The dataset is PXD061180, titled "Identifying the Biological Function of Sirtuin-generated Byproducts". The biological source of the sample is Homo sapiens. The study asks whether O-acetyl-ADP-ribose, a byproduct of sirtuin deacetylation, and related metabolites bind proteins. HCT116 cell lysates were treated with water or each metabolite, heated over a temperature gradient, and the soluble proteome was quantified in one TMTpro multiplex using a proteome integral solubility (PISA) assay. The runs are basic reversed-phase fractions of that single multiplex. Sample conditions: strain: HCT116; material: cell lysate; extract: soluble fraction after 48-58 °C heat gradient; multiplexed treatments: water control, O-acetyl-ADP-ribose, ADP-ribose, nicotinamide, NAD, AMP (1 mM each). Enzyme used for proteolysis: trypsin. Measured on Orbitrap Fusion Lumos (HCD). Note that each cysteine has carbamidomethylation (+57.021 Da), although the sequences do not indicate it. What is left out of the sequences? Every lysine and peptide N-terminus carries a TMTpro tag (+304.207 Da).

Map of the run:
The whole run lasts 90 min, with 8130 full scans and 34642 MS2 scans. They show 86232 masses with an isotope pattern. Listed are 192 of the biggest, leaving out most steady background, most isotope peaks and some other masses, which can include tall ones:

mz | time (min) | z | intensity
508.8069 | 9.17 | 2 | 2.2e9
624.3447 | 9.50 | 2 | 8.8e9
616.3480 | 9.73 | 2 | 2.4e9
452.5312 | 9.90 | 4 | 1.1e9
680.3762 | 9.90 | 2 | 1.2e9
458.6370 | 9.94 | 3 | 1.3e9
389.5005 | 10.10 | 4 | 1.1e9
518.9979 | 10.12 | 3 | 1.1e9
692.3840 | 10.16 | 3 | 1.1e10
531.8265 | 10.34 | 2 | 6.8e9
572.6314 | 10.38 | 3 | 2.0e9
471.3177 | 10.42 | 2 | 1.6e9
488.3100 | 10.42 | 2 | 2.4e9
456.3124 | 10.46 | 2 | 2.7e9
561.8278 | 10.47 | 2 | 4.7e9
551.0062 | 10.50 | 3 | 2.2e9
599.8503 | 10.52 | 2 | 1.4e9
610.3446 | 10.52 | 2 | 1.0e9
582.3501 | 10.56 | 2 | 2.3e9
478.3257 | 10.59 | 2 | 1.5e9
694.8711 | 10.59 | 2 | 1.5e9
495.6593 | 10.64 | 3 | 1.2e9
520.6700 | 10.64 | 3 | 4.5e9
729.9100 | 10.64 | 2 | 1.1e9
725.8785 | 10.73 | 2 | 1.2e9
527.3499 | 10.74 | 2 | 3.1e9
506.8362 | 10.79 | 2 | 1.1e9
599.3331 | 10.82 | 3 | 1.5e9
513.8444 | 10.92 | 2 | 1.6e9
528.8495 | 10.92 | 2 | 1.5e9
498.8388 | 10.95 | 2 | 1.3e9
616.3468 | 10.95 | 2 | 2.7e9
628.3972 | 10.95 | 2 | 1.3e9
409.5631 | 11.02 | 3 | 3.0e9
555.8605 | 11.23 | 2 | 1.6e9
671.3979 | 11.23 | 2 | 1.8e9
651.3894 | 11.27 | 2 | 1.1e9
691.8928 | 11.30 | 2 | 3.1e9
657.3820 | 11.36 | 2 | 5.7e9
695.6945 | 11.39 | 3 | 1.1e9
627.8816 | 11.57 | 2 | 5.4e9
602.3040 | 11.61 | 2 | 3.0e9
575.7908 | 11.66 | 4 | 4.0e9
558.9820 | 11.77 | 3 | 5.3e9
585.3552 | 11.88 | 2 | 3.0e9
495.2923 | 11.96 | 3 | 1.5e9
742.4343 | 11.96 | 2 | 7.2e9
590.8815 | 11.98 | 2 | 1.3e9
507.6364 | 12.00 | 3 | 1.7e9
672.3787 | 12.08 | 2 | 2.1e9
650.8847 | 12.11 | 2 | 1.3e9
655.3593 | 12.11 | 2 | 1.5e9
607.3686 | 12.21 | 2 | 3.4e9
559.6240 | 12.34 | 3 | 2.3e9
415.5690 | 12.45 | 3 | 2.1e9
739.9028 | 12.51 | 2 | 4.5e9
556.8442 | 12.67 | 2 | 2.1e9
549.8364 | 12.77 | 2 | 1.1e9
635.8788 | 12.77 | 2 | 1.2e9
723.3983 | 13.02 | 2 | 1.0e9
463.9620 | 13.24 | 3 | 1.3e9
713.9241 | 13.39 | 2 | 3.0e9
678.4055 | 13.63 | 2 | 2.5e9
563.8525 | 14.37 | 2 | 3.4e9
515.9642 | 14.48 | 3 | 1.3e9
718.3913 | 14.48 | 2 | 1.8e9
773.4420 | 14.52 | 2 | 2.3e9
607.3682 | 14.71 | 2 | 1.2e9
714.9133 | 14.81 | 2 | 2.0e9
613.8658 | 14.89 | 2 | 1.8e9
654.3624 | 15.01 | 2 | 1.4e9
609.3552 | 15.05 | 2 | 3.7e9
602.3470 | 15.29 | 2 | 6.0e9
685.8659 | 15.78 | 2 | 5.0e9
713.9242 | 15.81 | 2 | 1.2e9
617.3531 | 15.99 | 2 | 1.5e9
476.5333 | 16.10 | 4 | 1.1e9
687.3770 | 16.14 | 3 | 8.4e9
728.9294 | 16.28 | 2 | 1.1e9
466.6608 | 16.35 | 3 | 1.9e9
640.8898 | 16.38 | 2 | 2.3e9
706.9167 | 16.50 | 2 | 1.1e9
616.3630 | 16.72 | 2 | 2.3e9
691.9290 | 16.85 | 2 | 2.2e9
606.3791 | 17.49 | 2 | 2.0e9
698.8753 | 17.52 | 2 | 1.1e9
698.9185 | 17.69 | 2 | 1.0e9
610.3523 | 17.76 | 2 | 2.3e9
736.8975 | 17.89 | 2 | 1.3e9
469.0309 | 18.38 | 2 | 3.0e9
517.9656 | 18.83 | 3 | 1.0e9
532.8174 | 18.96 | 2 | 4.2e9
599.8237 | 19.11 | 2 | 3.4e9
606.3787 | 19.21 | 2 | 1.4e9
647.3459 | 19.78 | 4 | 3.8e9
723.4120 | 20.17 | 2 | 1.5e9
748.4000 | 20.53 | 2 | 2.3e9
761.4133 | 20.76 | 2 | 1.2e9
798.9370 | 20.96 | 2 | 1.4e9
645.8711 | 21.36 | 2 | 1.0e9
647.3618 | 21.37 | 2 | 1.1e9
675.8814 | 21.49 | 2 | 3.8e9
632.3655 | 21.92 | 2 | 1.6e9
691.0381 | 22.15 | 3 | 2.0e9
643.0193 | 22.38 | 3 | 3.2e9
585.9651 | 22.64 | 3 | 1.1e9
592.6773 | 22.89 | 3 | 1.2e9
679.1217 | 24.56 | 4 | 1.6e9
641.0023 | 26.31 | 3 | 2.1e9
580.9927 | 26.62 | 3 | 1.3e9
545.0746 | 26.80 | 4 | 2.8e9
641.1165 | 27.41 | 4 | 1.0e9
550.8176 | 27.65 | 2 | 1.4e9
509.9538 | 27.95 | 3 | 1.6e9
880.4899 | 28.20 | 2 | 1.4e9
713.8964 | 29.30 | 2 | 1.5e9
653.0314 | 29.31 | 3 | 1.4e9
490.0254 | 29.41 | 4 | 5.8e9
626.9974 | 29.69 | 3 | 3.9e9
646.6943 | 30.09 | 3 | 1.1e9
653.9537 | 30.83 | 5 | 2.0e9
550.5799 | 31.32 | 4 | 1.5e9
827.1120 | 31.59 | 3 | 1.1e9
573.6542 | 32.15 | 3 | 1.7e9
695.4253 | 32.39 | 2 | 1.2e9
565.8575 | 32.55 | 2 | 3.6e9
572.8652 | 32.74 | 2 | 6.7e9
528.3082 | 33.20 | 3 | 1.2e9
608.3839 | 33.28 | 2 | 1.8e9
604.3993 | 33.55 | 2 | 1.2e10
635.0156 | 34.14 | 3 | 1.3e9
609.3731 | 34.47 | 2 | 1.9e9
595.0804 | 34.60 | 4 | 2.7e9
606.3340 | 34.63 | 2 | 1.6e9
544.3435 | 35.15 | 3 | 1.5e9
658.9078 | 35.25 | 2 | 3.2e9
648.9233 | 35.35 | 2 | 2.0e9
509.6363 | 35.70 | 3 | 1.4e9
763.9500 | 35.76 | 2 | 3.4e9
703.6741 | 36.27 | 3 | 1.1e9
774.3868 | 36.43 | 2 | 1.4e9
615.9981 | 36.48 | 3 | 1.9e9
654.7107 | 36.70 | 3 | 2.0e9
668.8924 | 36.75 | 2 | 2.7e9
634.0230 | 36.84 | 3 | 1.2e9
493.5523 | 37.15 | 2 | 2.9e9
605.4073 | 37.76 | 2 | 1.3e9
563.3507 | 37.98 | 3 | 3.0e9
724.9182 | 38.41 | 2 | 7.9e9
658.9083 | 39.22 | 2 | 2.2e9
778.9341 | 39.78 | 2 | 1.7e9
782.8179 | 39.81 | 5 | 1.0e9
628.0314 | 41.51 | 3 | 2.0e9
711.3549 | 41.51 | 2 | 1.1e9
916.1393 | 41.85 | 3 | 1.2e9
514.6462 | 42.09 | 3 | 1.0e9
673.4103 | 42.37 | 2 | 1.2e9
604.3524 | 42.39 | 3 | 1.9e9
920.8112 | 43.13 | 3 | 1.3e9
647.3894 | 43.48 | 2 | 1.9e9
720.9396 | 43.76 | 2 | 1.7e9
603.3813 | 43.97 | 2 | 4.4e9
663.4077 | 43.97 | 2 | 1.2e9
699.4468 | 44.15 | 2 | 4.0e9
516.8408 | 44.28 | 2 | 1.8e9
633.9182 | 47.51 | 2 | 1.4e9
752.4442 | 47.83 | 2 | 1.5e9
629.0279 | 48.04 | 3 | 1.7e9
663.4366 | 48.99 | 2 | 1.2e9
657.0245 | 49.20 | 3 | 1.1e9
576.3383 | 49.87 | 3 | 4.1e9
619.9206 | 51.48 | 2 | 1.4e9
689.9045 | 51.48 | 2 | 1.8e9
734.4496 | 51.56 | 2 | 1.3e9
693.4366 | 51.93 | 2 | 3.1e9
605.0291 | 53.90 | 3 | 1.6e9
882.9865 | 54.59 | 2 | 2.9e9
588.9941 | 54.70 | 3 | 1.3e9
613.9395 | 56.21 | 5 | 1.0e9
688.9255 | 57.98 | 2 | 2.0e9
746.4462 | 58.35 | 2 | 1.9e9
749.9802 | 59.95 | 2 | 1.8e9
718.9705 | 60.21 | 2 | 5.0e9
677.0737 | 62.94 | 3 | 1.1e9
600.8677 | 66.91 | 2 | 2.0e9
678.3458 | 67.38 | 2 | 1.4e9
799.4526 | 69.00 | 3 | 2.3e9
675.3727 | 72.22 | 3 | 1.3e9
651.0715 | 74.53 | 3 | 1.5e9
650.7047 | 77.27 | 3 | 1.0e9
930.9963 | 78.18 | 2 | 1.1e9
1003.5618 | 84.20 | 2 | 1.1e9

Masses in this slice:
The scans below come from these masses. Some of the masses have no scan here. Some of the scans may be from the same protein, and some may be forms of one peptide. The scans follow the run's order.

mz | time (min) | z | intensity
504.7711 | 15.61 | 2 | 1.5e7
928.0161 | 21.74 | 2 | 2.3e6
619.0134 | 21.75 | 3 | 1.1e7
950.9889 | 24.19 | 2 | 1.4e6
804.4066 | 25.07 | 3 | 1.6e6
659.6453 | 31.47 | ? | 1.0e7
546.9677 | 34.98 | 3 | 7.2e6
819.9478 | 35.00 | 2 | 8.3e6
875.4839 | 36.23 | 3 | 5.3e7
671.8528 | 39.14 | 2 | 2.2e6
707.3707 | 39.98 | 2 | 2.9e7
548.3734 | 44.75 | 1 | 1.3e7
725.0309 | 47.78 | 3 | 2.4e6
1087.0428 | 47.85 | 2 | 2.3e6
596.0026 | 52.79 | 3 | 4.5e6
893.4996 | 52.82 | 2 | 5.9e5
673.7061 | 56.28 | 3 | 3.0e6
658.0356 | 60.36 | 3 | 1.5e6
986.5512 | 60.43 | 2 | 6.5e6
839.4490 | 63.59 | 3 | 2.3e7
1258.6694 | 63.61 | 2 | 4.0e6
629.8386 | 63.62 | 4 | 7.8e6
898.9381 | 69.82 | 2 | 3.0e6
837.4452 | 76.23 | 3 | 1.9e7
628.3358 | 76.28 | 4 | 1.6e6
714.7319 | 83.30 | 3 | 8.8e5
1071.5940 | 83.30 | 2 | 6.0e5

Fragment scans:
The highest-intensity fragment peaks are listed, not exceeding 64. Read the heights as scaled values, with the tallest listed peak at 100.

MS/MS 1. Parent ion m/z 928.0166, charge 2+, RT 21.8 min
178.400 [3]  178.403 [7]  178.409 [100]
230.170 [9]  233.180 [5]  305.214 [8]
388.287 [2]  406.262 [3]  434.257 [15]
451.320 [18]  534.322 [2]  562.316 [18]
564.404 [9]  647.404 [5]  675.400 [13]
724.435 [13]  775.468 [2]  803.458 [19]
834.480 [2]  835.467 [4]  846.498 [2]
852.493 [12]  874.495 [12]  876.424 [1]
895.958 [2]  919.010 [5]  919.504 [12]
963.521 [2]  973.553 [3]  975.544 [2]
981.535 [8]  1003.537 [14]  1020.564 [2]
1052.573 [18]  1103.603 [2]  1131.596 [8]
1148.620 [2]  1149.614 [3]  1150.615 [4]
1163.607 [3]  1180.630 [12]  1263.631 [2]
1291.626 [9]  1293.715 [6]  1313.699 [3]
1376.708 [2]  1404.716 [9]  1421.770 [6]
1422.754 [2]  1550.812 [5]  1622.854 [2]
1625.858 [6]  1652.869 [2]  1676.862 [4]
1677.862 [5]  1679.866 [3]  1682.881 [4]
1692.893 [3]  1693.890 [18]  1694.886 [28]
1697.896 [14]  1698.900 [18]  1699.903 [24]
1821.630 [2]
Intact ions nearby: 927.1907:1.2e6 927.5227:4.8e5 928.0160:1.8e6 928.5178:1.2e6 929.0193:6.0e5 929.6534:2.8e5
Shortlist:
#1 EQIQAEQCLK | almost certain
Protein: Rab GTPase-binding effector protein 1 (RABEP1, Q15276)
Peak identities:
m/z 451.32: y1
m/z 564.40: y2
m/z 724.44: y3
m/z 852.49: y4
m/z 981.54: y5
m/z 1052.57: y6
m/z 1180.63: y7
m/z 1293.72: y8
m/z 1421.77: y9
m/z 434.26: b1
m/z 562.32: b2
m/z 675.40: b3
m/z 803.46: b4
m/z 874.50: b5
m/z 1003.54: b6
m/z 1131.60: b7
m/z 1291.63: b8
m/z 1404.72: b9
m/z 834.48: y4-18
m/z 835.47: y4-17
m/z 963.52: y5-18
m/z 1163.61: y7-17
m/z 406.26: a1
m/z 534.32: a2
m/z 647.40: a3
m/z 775.47: a4
m/z 846.50: a5
m/z 975.54: a6
m/z 1103.60: a7
m/z 1263.63: a8
m/z 1376.71: a9
m/z 919.01: precursor-18^2+
m/z 919.50: precursor-17^2+
m/z 305.21: tag ion

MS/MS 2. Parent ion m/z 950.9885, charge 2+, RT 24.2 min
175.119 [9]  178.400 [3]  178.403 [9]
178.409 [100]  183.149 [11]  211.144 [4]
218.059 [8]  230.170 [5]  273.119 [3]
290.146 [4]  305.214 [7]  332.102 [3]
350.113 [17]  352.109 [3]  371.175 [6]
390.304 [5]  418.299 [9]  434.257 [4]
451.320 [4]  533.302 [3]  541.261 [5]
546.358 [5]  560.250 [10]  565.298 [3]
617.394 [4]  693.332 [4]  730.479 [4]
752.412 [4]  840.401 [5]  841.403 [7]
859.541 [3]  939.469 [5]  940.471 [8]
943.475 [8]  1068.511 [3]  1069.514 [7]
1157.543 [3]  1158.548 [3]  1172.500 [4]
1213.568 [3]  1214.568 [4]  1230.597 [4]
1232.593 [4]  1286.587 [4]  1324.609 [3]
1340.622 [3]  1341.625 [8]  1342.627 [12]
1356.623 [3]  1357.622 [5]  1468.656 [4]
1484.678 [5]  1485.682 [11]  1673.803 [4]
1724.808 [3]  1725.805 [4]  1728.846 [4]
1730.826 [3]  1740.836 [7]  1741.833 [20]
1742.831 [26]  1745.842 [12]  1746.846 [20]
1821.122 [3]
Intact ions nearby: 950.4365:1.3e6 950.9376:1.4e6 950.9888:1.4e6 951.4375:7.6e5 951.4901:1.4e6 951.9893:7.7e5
Shortlist:
#1 IQALQQQAD[-18.0106]EAEDR | less likely
#2 IQALQQQADEAE[-18.0106]DR | less likely
#3 IQALQQQADE[-18.0106]AEDR | less likely
Protein: Tropomyosin alpha-4 chain (TPM4, P67936), if the peptide is right
Peak identities for the leading candidate:
m/z 175.12: y1
m/z 290.15: y2
m/z 418.30: b1
m/z 546.36: b2
m/z 617.39: b3
m/z 730.48: b4
m/z 273.12: y2-17
m/z 390.30: a1
m/z 305.21: tag ion

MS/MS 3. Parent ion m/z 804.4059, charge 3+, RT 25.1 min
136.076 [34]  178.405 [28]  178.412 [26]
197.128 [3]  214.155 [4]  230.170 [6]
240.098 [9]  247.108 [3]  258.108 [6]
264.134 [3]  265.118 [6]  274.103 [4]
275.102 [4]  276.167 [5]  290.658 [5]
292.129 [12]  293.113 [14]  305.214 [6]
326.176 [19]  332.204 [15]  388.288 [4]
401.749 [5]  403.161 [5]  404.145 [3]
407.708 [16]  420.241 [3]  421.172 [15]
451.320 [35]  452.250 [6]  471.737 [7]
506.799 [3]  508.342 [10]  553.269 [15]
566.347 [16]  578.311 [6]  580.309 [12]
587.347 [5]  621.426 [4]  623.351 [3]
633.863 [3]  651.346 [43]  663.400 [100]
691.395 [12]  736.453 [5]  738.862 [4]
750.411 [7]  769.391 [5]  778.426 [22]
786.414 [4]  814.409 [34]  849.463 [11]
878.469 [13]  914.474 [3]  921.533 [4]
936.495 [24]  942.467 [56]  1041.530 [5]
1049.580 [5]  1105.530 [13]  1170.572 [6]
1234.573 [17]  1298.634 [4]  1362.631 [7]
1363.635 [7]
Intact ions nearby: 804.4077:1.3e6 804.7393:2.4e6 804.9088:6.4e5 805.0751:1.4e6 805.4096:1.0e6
Shortlist:
#1 M[+15.9949]QAYQYEQISADPDK | almost certain
Protein: Transcription elongation factor SPT6 (SUPT6H, Q7KZ85)
Peak identities:
m/z 451.32: y1
m/z 566.35: y2
m/z 663.40: y3
m/z 332.20: y3^2+
m/z 778.43: y4
m/z 849.46: y5
m/z 936.50: y6
m/z 1049.58: y7
m/z 452.25: b1
m/z 580.31: b2
m/z 651.35: b3
m/z 814.41: b4
m/z 942.47: b5
m/z 1105.53: b6
m/z 1234.57: b7
m/z 1362.63: b8
m/z 587.35: b3-64
m/z 750.41: b4-64
m/z 878.47: b5-64
m/z 1041.53: b6-64
m/z 1170.57: b7-64
m/z 1298.63: b8-64
m/z 623.35: a3
m/z 786.41: a4
m/z 914.47: a5
m/z 240.10: int(EQ-18)
m/z 258.11: int(EQ)
m/z 264.13: int(YQ-28)
m/z 265.12: int(YE-28)
m/z 274.10: int(SAD)
m/z 275.10: int(YE-18)
m/z 292.13: int(YQ)
m/z 293.11: int(YE)
m/z 403.16: int(QYE-18)
m/z 421.17: int(QYE)
m/z 136.08: imm(Y)
m/z 305.21: tag ion
m/z 1363.64: b8 iso1

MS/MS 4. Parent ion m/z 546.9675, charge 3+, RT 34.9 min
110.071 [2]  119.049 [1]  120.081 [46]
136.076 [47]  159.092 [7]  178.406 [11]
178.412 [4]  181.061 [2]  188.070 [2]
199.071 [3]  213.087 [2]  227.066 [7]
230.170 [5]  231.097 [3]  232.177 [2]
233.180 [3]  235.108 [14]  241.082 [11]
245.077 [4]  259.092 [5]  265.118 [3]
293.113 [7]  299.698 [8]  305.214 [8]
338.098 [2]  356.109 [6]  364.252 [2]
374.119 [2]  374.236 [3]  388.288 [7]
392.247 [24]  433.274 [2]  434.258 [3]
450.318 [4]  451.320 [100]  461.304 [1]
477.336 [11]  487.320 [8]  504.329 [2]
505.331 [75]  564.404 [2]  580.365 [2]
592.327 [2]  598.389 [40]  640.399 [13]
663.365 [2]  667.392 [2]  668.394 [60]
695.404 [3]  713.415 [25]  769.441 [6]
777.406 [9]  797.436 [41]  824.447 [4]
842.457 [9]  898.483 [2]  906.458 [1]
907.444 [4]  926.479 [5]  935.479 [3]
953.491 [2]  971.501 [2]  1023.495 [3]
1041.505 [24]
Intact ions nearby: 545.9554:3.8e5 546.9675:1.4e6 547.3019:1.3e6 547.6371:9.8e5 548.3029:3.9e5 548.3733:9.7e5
Shortlist:
#1 YISEEDFK | almost certain
Protein: Toll-like receptor 8 (TLR8, Q9NR97)
Peak identities:
m/z 451.32: y1
m/z 598.39: y2
m/z 299.70: y2^2+
m/z 713.42: y3
m/z 842.46: y4
m/z 971.50: y5
m/z 668.39: b3
m/z 797.44: b4
m/z 926.48: b5
m/z 1041.51: b6
m/z 695.40: y3-18
m/z 824.45: y4-18
m/z 953.49: y5-18
m/z 1023.50: b6-18
m/z 640.40: a3
m/z 769.44: a4
m/z 898.48: a5
m/z 227.07: int(ED-18)
m/z 231.10: int(EE-28)
m/z 241.08: int(EE-18)
m/z 245.08: int(ED)
m/z 259.09: int(EE)
m/z 356.11: int(EED-18)
m/z 374.12: int(EED)
m/z 120.08: imm(F)
m/z 136.08: imm(Y)
m/z 305.21: tag ion

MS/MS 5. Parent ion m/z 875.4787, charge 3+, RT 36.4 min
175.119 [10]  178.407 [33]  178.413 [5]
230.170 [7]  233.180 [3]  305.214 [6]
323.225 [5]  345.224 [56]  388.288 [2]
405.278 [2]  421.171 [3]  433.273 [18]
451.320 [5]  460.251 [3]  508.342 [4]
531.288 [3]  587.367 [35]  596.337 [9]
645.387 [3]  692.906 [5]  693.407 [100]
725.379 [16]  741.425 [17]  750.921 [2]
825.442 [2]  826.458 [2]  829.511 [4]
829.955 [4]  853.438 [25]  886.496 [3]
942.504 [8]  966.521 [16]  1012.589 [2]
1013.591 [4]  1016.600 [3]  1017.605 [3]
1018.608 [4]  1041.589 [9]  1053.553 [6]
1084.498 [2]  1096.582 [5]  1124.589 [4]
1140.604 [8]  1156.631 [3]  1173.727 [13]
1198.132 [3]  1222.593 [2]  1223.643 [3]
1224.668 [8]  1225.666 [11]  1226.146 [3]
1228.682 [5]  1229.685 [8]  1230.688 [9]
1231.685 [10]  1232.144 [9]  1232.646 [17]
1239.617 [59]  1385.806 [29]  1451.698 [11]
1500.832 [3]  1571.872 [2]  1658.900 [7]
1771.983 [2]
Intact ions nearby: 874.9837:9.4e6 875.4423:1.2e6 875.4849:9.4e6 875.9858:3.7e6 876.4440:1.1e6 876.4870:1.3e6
Shortlist:
#1 QYEQISADPDKPLADGIR | almost certain
Protein: Transcription elongation factor SPT6 (SUPT6H, Q7KZ85)
Peak identities:
m/z 175.12: y1
m/z 345.22: y3
m/z 460.25: y4
m/z 531.29: y5
m/z 741.43: y7
m/z 1173.73: y8
m/z 587.37: y8^2+
m/z 1385.81: y10
m/z 693.41: y10^2+
m/z 1500.83: y11
m/z 750.92: y11^2+
m/z 1571.87: y12
m/z 1658.90: y13
m/z 829.96: y13^2+
m/z 1771.98: y14
m/z 886.50: y14^2+
m/z 1096.58: y17^2+
m/z 433.27: b1
m/z 596.34: b2
m/z 725.38: b3
m/z 853.44: b4
m/z 966.52: b5
m/z 1053.55: b6
m/z 1124.59: b7
m/z 1239.62: b8
m/z 1451.70: b10
m/z 942.50: b11^2+
m/z 1140.60: b15^2+
m/z 1225.67: b17^2+
m/z 1222.59: b8-17
m/z 405.28: a1
m/z 825.44: a4
m/z 421.17: int(YEQ)
m/z 645.39: int(PDK)
m/z 305.21: tag ion

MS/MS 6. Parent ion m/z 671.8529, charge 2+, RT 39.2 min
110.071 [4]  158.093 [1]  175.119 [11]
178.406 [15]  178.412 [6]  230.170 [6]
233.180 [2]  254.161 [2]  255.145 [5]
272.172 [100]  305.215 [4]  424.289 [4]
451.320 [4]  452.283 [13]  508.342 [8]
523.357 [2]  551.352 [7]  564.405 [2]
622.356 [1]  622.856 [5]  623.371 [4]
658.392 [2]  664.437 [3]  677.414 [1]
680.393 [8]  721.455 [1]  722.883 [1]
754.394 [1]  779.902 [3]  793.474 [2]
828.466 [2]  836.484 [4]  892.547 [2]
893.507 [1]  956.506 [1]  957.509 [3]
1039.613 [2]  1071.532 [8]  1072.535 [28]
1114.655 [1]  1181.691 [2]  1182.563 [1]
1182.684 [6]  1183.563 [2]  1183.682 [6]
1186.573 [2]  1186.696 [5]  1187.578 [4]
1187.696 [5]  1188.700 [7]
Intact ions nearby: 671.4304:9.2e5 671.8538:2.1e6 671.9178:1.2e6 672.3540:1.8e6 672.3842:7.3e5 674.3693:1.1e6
Shortlist:
#1 FVEFEDPR | almost certain
Protein: Serine/arginine-rich splicing factor 3 (SRSF3, P84103) (or a close relative)
Peak identities:
m/z 175.12: y1
m/z 272.17: y2
m/z 452.28: b1
m/z 551.35: b2
m/z 680.39: b3
m/z 956.51: b5
m/z 1071.53: b6
m/z 158.09: y1-17
m/z 254.16: y2-18
m/z 255.15: y2-17
m/z 424.29: a1
m/z 523.36: a2
m/z 305.22: tag ion

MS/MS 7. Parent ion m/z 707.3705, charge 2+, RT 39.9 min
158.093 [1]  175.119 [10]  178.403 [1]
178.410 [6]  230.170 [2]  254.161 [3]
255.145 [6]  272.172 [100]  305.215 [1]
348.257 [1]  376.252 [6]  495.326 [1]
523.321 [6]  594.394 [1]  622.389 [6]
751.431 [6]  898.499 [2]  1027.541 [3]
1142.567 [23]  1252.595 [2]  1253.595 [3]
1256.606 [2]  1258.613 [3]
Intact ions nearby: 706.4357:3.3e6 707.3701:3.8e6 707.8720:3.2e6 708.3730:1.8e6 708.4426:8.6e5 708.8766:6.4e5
Against scan 6, the neutral mass is about 71.04 Da heavier. Recurring here: scan 6's y1 and y2. Moved by the same mass: that scan's b1 to 523.32 (b2 here), b2 to 622.39 (b3 here), b3 to 751.43 (b4 here), b5 to 1027.54 (b6 here), b6 to 1142.57 (b7 here).
Shortlist:
#1 AFVEFEDPR | almost certain
Protein: Serine/arginine-rich splicing factor 3 (SRSF3, P84103) (or a close relative)
Peak identities:
m/z 175.12: y1
m/z 272.17: y2
m/z 376.25: b1
m/z 523.32: b2
m/z 622.39: b3
m/z 751.43: b4
m/z 898.50: b5
m/z 1027.54: b6
m/z 1142.57: b7
m/z 158.09: y1-17
m/z 254.16: y2-18
m/z 255.15: y2-17
m/z 348.26: a1
m/z 495.33: a2
m/z 594.39: a3
m/z 305.22: tag ion

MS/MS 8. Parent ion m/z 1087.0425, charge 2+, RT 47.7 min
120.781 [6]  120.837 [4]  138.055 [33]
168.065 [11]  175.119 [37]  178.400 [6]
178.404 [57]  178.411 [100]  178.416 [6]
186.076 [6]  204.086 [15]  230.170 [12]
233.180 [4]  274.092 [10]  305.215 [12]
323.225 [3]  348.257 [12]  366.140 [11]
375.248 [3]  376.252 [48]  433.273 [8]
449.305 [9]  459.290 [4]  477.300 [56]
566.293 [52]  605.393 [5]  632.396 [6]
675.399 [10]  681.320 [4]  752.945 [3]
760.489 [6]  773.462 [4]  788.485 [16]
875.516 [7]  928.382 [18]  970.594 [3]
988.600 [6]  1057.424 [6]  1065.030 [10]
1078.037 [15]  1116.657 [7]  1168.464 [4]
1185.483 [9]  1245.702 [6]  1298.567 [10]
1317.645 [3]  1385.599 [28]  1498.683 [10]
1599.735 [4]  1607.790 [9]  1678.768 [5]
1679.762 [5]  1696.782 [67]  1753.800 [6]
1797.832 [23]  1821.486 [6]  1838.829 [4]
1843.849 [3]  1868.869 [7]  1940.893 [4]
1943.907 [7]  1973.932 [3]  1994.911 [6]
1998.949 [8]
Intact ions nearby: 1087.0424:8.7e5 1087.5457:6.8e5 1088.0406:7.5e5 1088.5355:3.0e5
Shortlist:
#1 ATPTISLQESCDYLDR | almost certain
Protein: Transcription elongation factor SPT6 (SUPT6H, Q7KZ85)
Peak identities:
m/z 175.12: y1
m/z 566.29: y4
m/z 681.32: y5
m/z 928.38: y7
m/z 1057.42: y8
m/z 1185.48: y9
m/z 1298.57: y10
m/z 1385.60: y11
m/z 1498.68: y12
m/z 1599.74: y13
m/z 1696.78: y14
m/z 1797.83: y15
m/z 376.25: b1
m/z 477.30: b2
m/z 675.40: b4
m/z 788.49: b5
m/z 875.52: b6
m/z 988.60: b7
m/z 1116.66: b8
m/z 1245.70: b9
m/z 1607.79: b12
m/z 1998.95: b15
m/z 1168.46: y9-17
m/z 1678.77: y14-18
m/z 1679.76: y14-17
m/z 459.29: b2-18
m/z 970.59: b7-18
m/z 348.26: a1
m/z 449.31: a2
m/z 760.49: a5
m/z 1078.04: precursor-18^2+
m/z 305.22: tag ion

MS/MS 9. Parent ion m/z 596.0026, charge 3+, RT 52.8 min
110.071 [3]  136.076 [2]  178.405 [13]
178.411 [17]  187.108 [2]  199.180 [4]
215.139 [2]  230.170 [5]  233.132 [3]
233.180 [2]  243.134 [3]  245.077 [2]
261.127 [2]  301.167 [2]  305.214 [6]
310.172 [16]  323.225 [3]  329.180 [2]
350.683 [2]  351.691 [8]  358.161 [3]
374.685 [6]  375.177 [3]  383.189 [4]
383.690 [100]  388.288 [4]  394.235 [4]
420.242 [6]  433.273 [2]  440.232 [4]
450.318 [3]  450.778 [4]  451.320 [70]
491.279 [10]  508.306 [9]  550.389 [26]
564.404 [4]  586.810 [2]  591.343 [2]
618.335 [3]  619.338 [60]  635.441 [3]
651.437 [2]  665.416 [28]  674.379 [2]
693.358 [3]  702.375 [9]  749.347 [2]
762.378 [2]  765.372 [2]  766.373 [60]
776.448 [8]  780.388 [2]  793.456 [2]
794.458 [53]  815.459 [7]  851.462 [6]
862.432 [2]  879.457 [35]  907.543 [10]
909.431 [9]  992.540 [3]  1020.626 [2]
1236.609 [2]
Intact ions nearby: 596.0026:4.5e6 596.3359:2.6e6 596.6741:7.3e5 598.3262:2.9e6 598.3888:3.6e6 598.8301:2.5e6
Shortlist:
#1 DAQM[+15.9949]LIEDVK | almost certain
Protein: Transcription elongation factor SPT6 (SUPT6H, Q7KZ85)
Peak identities:
m/z 451.32: y1
m/z 550.39: y2
m/z 665.42: y3
m/z 794.46: y4
m/z 907.54: y5
m/z 1020.63: y6
m/z 420.24: b1
m/z 491.28: b2
m/z 619.34: b3
m/z 766.37: b4
m/z 879.46: b5
m/z 992.54: b6
m/z 1236.61: b8
m/z 776.45: y4-18
m/z 702.38: b4-64
m/z 749.35: b4-17
m/z 815.46: b5-64
m/z 862.43: b5-17
m/z 591.34: a3
m/z 851.46: a5
m/z 215.14: int(IE-28)
m/z 233.13: int(M[+15.9949]L-28)
m/z 243.13: int(IE)
m/z 245.08: int(ED)
m/z 261.13: int(M[+15.9949]L)
m/z 358.16: int(IED)
m/z 305.21: tag ion

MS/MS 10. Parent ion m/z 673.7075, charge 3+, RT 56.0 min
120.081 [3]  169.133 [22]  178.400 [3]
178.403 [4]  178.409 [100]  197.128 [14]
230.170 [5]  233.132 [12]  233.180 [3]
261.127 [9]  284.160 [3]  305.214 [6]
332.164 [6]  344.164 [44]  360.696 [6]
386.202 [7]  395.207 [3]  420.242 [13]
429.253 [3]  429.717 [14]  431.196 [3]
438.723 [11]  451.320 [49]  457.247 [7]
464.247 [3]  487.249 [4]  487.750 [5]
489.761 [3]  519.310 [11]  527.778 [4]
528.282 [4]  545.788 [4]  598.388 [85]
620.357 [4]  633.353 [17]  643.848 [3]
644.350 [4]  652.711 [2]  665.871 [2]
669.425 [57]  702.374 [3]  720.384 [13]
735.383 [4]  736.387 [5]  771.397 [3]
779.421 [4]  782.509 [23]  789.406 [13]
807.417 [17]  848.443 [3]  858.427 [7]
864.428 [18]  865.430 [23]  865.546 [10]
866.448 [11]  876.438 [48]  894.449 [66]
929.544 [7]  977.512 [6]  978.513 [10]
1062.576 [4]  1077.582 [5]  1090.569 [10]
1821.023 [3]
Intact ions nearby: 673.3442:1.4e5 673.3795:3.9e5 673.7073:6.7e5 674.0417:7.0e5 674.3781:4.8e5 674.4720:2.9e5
Shortlist:
#1 DVNSSSPVM[+15.9949]LAFK | almost certain
Protein: Translin-associated protein X (TSNAX, Q99598)
Peak identities:
m/z 451.32: y1
m/z 598.39: y2
m/z 669.43: y3
m/z 782.51: y4
m/z 929.54: y5
m/z 420.24: b1
m/z 519.31: b2
m/z 633.35: b3
m/z 720.38: b4
m/z 807.42: b5
m/z 894.45: b6
m/z 1090.57: b8
m/z 865.55: y5-64
m/z 702.37: b4-18
m/z 789.41: b5-18
m/z 876.44: b6-18
m/z 779.42: a5
m/z 866.45: a6
m/z 1062.58: a8
m/z 169.13: int(PV-28)
m/z 197.13: int(PV)
m/z 233.13: int(M[+15.9949]L-28)
m/z 261.13: int(M[+15.9949]L)
m/z 284.16: int(SPV)
m/z 332.16: int(M[+15.9949]LA)
m/z 344.16: int(PVM[+15.9949])
m/z 431.20: int(SPVM[+15.9949])
m/z 457.25: int(PVM[+15.9949]L)
m/z 528.28: int(PVM[+15.9949]LA)
m/z 120.08: imm(F)
m/z 305.21: tag ion

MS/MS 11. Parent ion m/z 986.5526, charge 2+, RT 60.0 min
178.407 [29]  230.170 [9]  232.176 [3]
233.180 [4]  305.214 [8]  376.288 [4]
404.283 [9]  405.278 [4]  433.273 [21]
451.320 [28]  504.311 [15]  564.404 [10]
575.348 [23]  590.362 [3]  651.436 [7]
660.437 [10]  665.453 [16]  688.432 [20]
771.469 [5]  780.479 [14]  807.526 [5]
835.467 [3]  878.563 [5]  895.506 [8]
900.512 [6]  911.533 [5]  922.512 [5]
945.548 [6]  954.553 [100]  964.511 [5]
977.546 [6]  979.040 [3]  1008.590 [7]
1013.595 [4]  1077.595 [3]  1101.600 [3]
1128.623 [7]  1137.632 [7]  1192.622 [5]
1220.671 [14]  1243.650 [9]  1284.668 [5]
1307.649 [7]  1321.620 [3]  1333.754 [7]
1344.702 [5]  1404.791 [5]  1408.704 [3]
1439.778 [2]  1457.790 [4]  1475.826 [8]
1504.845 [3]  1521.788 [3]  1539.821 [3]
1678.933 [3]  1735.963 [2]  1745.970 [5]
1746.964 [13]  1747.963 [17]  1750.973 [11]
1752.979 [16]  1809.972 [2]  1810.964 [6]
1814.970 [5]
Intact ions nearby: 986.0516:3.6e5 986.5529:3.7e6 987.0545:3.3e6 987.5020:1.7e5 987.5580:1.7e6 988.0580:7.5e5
Shortlist:
#1 QAAIM[+15.9949]ELDDTLK | almost certain
Protein: Serine/threonine-protein phosphatase 2A catalytic subunit beta isoform (PPP2CB, P62714) (or a close relative)
Peak identities:
m/z 451.32: y1
m/z 564.40: y2
m/z 665.45: y3
m/z 780.48: y4
m/z 895.51: y5
m/z 1008.59: y6
m/z 1137.63: y7
m/z 1284.67: y8
m/z 1539.82: y11
m/z 433.27: b1
m/z 504.31: b2
m/z 575.35: b3
m/z 688.43: b4
m/z 835.47: b5
m/z 964.51: b6
m/z 1077.60: b7
m/z 1192.62: b8
m/z 1307.65: b9
m/z 1408.70: b10
m/z 1521.79: b11
m/z 1220.67: y8-64
m/z 1333.75: y9-64
m/z 1404.79: y10-64
m/z 1475.83: y11-64
m/z 771.47: b5-64
m/z 900.51: b6-64
m/z 1013.60: b7-64
m/z 1128.62: b8-64
m/z 1243.65: b9-64
m/z 1344.70: b10-64
m/z 1457.79: b11-64
m/z 405.28: a1
m/z 660.44: a4
m/z 954.55: precursor-64^2+
m/z 977.55: precursor-18^2+
m/z 305.21: tag ion

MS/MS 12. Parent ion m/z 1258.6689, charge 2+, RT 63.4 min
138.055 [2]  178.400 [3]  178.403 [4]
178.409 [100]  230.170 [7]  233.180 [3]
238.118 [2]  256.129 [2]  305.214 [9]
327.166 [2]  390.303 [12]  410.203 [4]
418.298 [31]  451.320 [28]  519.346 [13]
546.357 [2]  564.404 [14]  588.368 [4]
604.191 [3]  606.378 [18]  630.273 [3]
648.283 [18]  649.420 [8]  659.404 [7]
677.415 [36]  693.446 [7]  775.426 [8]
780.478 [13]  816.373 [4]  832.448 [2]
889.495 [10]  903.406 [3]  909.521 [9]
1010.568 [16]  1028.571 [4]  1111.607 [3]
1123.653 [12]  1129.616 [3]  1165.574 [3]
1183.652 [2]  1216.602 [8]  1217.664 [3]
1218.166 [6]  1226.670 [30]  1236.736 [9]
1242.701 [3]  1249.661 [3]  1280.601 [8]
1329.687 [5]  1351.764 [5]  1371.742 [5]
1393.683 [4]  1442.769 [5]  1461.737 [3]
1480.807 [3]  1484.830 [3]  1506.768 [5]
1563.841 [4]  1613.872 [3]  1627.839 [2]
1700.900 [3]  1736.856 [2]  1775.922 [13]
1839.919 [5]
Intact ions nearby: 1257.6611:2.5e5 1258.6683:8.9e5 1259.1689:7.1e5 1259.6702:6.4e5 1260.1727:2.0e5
Shortlist:
#1 ITSAPDM[+15.9949]EDILTESEIK | almost certain
Protein: Translin-associated protein X (TSNAX, Q99598)
Peak identities:
m/z 451.32: y1
m/z 564.40: y2
m/z 693.45: y3
m/z 780.48: y4
m/z 909.52: y5
m/z 1010.57: y6
m/z 1123.65: y7
m/z 1236.74: y8
m/z 1351.76: y9
m/z 1480.81: y10
m/z 1627.84: y11
m/z 1839.92: y13
m/z 418.30: b1
m/z 519.35: b2
m/z 606.38: b3
m/z 677.42: b4
m/z 889.50: b6
m/z 1165.57: b8
m/z 1280.60: b9
m/z 1393.68: b10
m/z 1506.77: b11
m/z 1736.86: b13
m/z 1563.84: y11-64
m/z 1775.92: y13-64
m/z 588.37: b3-18
m/z 659.40: b4-18
m/z 1216.60: b9-64
m/z 1329.69: b10-64
m/z 1442.77: b11-64
m/z 390.30: a1
m/z 649.42: a4
m/z 1226.67: precursor-64^2+
m/z 1249.66: precursor-18^2+
m/z 238.12: int(SAP-18)
m/z 256.13: int(SAP)
m/z 604.19: int(PDM[+15.9949]ED)
m/z 305.21: tag ion

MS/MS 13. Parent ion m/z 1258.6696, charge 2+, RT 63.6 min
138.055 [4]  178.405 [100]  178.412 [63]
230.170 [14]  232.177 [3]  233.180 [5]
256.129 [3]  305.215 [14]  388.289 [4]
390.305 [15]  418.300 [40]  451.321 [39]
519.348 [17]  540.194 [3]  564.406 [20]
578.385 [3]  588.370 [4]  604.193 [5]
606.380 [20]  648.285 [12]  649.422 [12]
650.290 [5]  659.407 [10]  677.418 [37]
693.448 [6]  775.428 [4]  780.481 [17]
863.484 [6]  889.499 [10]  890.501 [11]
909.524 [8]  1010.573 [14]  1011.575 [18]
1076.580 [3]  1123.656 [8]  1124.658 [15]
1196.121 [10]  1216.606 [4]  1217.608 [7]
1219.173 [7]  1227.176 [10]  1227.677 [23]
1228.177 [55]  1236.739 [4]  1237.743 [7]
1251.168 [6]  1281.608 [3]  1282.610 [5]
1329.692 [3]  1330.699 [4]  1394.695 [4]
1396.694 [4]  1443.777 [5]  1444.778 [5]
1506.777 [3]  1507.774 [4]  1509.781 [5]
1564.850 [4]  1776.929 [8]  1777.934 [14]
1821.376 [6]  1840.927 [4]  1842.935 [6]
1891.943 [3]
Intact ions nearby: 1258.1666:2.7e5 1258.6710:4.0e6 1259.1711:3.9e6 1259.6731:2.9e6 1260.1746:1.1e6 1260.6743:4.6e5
The same precursor as scan 12 and at about the same time. The peaks in common include scan 12's y1, y2, y3, y4, y5, y6, y7 and y8.
Shortlist:
#1 ITSAPDM[+15.9949]EDILTESEIK | almost certain
Protein: Translin-associated protein X (TSNAX, Q99598)
Peak identities:
m/z 451.32: y1
m/z 564.41: y2
m/z 693.45: y3
m/z 780.48: y4
m/z 909.52: y5
m/z 1010.57: y6
m/z 1123.66: y7
m/z 1236.74: y8
m/z 418.30: b1
m/z 519.35: b2
m/z 606.38: b3
m/z 677.42: b4
m/z 889.50: b6
m/z 1506.78: b11
m/z 588.37: b3-18
m/z 659.41: b4-18
m/z 1216.61: b9-64
m/z 1329.69: b10-64
m/z 390.31: a1
m/z 578.39: a3
m/z 649.42: a4
m/z 256.13: int(SAP)
m/z 604.19: int(PDM[+15.9949]ED)
m/z 305.22: tag ion
m/z 890.50: b6 iso1
m/z 1330.70: b10-64 iso1
m/z 1507.77: b11 iso1

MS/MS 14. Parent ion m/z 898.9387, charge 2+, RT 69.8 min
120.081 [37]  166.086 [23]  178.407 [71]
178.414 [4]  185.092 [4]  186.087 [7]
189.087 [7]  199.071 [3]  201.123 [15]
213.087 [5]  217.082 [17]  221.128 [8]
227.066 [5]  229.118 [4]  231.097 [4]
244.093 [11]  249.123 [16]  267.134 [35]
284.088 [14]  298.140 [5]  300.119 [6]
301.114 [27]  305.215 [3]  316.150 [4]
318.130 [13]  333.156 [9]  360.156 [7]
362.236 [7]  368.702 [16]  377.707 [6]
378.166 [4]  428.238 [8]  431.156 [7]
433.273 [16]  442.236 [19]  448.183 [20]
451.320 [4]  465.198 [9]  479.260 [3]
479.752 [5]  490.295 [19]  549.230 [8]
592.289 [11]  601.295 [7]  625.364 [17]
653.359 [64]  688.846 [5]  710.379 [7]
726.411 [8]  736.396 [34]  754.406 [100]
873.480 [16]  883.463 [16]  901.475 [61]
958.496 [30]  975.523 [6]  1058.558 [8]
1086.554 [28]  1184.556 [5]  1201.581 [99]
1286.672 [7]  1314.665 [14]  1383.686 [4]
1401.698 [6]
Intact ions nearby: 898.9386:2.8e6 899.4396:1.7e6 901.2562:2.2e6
Shortlist:
#1 GAGYTFGQDISETF | almost certain
Protein: Serine/threonine-protein phosphatase 2A catalytic subunit beta isoform (PPP2CB, P62714) (or a close relative)
Peak identities:
m/z 166.09: y1
m/z 267.13: y2
m/z 362.24: b1
m/z 433.27: b2
m/z 490.30: b3
m/z 653.36: b4
m/z 754.41: b5
m/z 901.48: b6
m/z 958.50: b7
m/z 1086.55: b8
m/z 1201.58: b9
m/z 1314.67: b10
m/z 1401.70: b11
m/z 249.12: y2-18
m/z 378.17: y3-18
m/z 465.20: y4-18
m/z 736.40: b5-18
m/z 883.46: b6-18
m/z 1184.56: b9-17
m/z 1383.69: b11-18
m/z 625.36: a4
m/z 726.41: a5
m/z 873.48: a6
m/z 1058.56: a8
m/z 1286.67: a10
m/z 186.09: int(GQ)
m/z 189.09: int(SE-28)
m/z 199.07: int(SE-18)
m/z 201.12: int(IS)
m/z 213.09: int(ET-18)
m/z 217.08: int(SE)
m/z 229.12: int(DI)
m/z 231.10: int(ET)
m/z 244.09: int(QD)
m/z 298.14: int(DIS-18)
m/z 300.12: int(SET-18)
m/z 301.11: int(GQD)
m/z 316.15: int(DIS)
m/z 318.13: int(SET)
m/z 333.16: int(FGQ)
m/z 448.18: int(FGQD)
m/z 120.08: imm(F)
m/z 305.22: tag ion

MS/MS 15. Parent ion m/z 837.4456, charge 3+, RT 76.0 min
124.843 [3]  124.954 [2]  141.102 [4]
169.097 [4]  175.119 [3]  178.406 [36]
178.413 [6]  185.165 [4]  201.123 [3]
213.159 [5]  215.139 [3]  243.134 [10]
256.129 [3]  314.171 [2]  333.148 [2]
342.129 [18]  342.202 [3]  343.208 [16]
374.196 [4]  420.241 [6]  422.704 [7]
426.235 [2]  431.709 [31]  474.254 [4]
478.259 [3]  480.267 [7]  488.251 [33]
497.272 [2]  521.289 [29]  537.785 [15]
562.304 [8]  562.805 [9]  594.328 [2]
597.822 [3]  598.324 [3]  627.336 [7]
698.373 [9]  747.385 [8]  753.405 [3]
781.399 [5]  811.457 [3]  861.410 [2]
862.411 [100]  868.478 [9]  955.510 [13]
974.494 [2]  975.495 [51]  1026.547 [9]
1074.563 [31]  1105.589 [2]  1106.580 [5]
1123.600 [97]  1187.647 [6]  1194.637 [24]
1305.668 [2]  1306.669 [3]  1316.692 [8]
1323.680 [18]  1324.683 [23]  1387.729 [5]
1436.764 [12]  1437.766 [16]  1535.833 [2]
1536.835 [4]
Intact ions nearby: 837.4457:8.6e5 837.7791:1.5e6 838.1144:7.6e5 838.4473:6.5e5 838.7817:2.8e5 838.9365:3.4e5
Shortlist:
#1 DTPEDIVLEAPASGLAFHPAR | almost certain
Protein: WD repeat-containing protein 55 (WDR55, Q9H6Y2)
Peak identities:
m/z 175.12: y1
m/z 343.21: y3
m/z 480.27: y4
m/z 627.34: y5
m/z 314.17: y5^2+
m/z 698.37: y6
m/z 811.46: y7
m/z 868.48: y8
m/z 955.51: y9
m/z 478.26: y9^2+
m/z 1026.55: y10
m/z 1123.60: y11
m/z 562.30: y11^2+
m/z 1194.64: y12
m/z 597.82: y12^2+
m/z 1323.68: y13
m/z 1436.76: y14
m/z 1535.83: y15
m/z 420.24: b1
m/z 521.29: b2
m/z 747.39: b4
m/z 862.41: b5
m/z 975.50: b6
m/z 1074.56: b7
m/z 1187.65: b8
m/z 1316.69: b9
m/z 1387.73: b10
m/z 1105.59: y11-18
m/z 1106.58: y11-17
m/z 1305.67: y13-18
m/z 141.10: int(AP-28)
m/z 169.10: int(AP)
m/z 185.17: int(IV-28)
m/z 213.16: int(IV)
m/z 215.14: int(LE-28)
m/z 243.13: int(LE)
m/z 256.13: int(PAS)
m/z 342.13: int(PED)
m/z 342.20: int(VLE)
m/z 426.24: int(PASGL)
m/z 497.27: int(PASGLA)
m/z 562.81: y11^2+ iso1
m/z 598.32: y12^2+ iso1
m/z 1306.67: y13-18 iso1
m/z 1324.68: y13 iso1
m/z 1437.77: y14 iso1
m/z 1536.84: y15 iso1

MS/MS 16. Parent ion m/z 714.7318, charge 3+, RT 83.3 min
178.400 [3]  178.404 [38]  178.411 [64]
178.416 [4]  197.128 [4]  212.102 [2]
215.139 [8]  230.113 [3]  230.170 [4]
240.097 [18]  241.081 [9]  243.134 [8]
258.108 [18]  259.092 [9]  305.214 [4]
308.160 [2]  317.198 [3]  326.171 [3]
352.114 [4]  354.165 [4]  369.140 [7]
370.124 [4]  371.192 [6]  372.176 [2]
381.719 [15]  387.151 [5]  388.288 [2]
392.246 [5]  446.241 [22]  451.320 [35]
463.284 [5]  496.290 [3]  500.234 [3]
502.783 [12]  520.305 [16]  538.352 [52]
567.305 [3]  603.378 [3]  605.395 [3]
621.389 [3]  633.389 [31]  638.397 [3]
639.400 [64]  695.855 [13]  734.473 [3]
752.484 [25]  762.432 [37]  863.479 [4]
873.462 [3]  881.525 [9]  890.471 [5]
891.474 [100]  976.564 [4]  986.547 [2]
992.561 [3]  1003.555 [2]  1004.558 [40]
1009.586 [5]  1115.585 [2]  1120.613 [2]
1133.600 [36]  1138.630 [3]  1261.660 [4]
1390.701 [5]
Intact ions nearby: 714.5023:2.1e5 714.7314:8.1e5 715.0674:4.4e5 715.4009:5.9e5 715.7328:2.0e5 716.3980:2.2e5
Shortlist:
#1 SAGLEEIEQELTSK | almost certain
Protein: BCAS3 microtubule associated cell migration factor (BCAS3, Q9H6U6)
Peak identities:
m/z 451.32: y1
m/z 538.35: y2
m/z 639.40: y3
m/z 752.48: y4
m/z 881.53: y5
m/z 1009.59: y6
m/z 1138.63: y7
m/z 392.25: b1
m/z 463.28: b2
m/z 520.31: b3
m/z 633.39: b4
m/z 762.43: b5
m/z 891.47: b6
m/z 1004.56: b7
m/z 1133.60: b8
m/z 1261.66: b9
m/z 1390.70: b10
m/z 621.39: y3-18
m/z 734.47: y4-18
m/z 992.56: y6-17
m/z 496.29: y6-18^2+
m/z 1120.61: y7-18
m/z 873.46: b6-18
m/z 986.55: b7-18
m/z 1115.59: b8-18
m/z 605.40: a4
m/z 863.48: a6
m/z 976.56: a7
m/z 197.13: int(LT-18)
m/z 215.14: int(LT)
m/z 230.11: int(EQ-28)
m/z 240.10: int(EQ-18)
m/z 241.08: int(EE-18)
m/z 243.13: int(LE)
m/z 258.11: int(EQ)
m/z 259.09: int(EE)
m/z 354.17: int(LEE-18)
m/z 369.14: int(EQE-18)
m/z 371.19: int(IEQ)
m/z 372.18: int(LEE)
m/z 387.15: int(EQE)
m/z 500.23: int(EIEQ)
m/z 305.21: tag ion

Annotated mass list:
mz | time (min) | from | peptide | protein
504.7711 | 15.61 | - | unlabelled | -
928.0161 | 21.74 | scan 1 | EQIQAEQCLK | RABEP1
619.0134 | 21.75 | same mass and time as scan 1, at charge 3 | EQIQAEQCLK | RABEP1
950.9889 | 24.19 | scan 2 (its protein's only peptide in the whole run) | IQALQQQAD[-18.0106]EAEDR (only a guess) | TPM4, if the peptide is right (rests on one peptide)
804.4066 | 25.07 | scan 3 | M[+15.9949]QAYQYEQISADPDK | SUPT6H
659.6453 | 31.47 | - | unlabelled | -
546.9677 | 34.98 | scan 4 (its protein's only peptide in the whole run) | YISEEDFK | TLR8 (rests on one peptide)
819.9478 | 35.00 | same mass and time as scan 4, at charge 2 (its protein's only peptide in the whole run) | YISEEDFK | TLR8 (rests on one peptide)
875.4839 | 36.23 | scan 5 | QYEQISADPDKPLADGIR | SUPT6H
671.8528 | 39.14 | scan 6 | FVEFEDPR | SRSF3 (or a close relative)
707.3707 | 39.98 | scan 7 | AFVEFEDPR | SRSF3 (or a close relative)
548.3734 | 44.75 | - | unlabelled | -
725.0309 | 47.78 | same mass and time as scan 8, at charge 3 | ATPTISLQESCDYLDR | SUPT6H
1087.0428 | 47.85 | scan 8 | ATPTISLQESCDYLDR | SUPT6H
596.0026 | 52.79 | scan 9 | DAQM[+15.9949]LIEDVK | SUPT6H
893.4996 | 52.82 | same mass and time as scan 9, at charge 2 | DAQM[+15.9949]LIEDVK | SUPT6H
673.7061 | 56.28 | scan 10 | DVNSSSPVM[+15.9949]LAFK | TSNAX
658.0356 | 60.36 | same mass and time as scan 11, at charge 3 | QAAIM[+15.9949]ELDDTLK | PPP2CB (or a close relative)
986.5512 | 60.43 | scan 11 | QAAIM[+15.9949]ELDDTLK | PPP2CB (or a close relative)
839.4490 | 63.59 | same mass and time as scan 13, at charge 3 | ITSAPDM[+15.9949]EDILTESEIK | TSNAX
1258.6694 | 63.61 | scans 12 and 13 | ITSAPDM[+15.9949]EDILTESEIK | TSNAX
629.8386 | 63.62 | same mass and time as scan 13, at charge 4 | ITSAPDM[+15.9949]EDILTESEIK | TSNAX
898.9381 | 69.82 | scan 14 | GAGYTFGQDISETF | PPP2CB (or a close relative)
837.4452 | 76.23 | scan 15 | DTPEDIVLEAPASGLAFHPAR | WDR55
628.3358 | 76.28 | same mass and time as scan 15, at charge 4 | DTPEDIVLEAPASGLAFHPAR | WDR55
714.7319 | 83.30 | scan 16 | SAGLEEIEQELTSK | BCAS3
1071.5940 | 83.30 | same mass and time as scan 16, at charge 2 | SAGLEEIEQELTSK | BCAS3

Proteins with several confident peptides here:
- Scans 3, 5, 8 and 9: 4 peptides of Transcription elongation factor SPT6 (SUPT6H, Q7KZ85). These scans cover residues 326-341, 420-441 and 856-865 of its 1726 residues.
- Scans 6 and 7: 2 peptides of Serine/arginine-rich splicing factor 3 (SRSF3, P84103). These scans cover residues 49-57 of its 164 residues. Each could also come from a close relative.
- Scans 10, 12 and 13: 2 peptides of Translin-associated protein X (TSNAX, Q99598). These scans cover residues 28-40 and 77-93 of its 290 residues.
- Scans 11 and 14: 2 peptides of Serine/threonine-protein phosphatase 2A catalytic subunit beta isoform (PPP2CB, P62714). These scans cover residues 215-228 and 272-283 of its 309 residues. Each could also come from a close relative.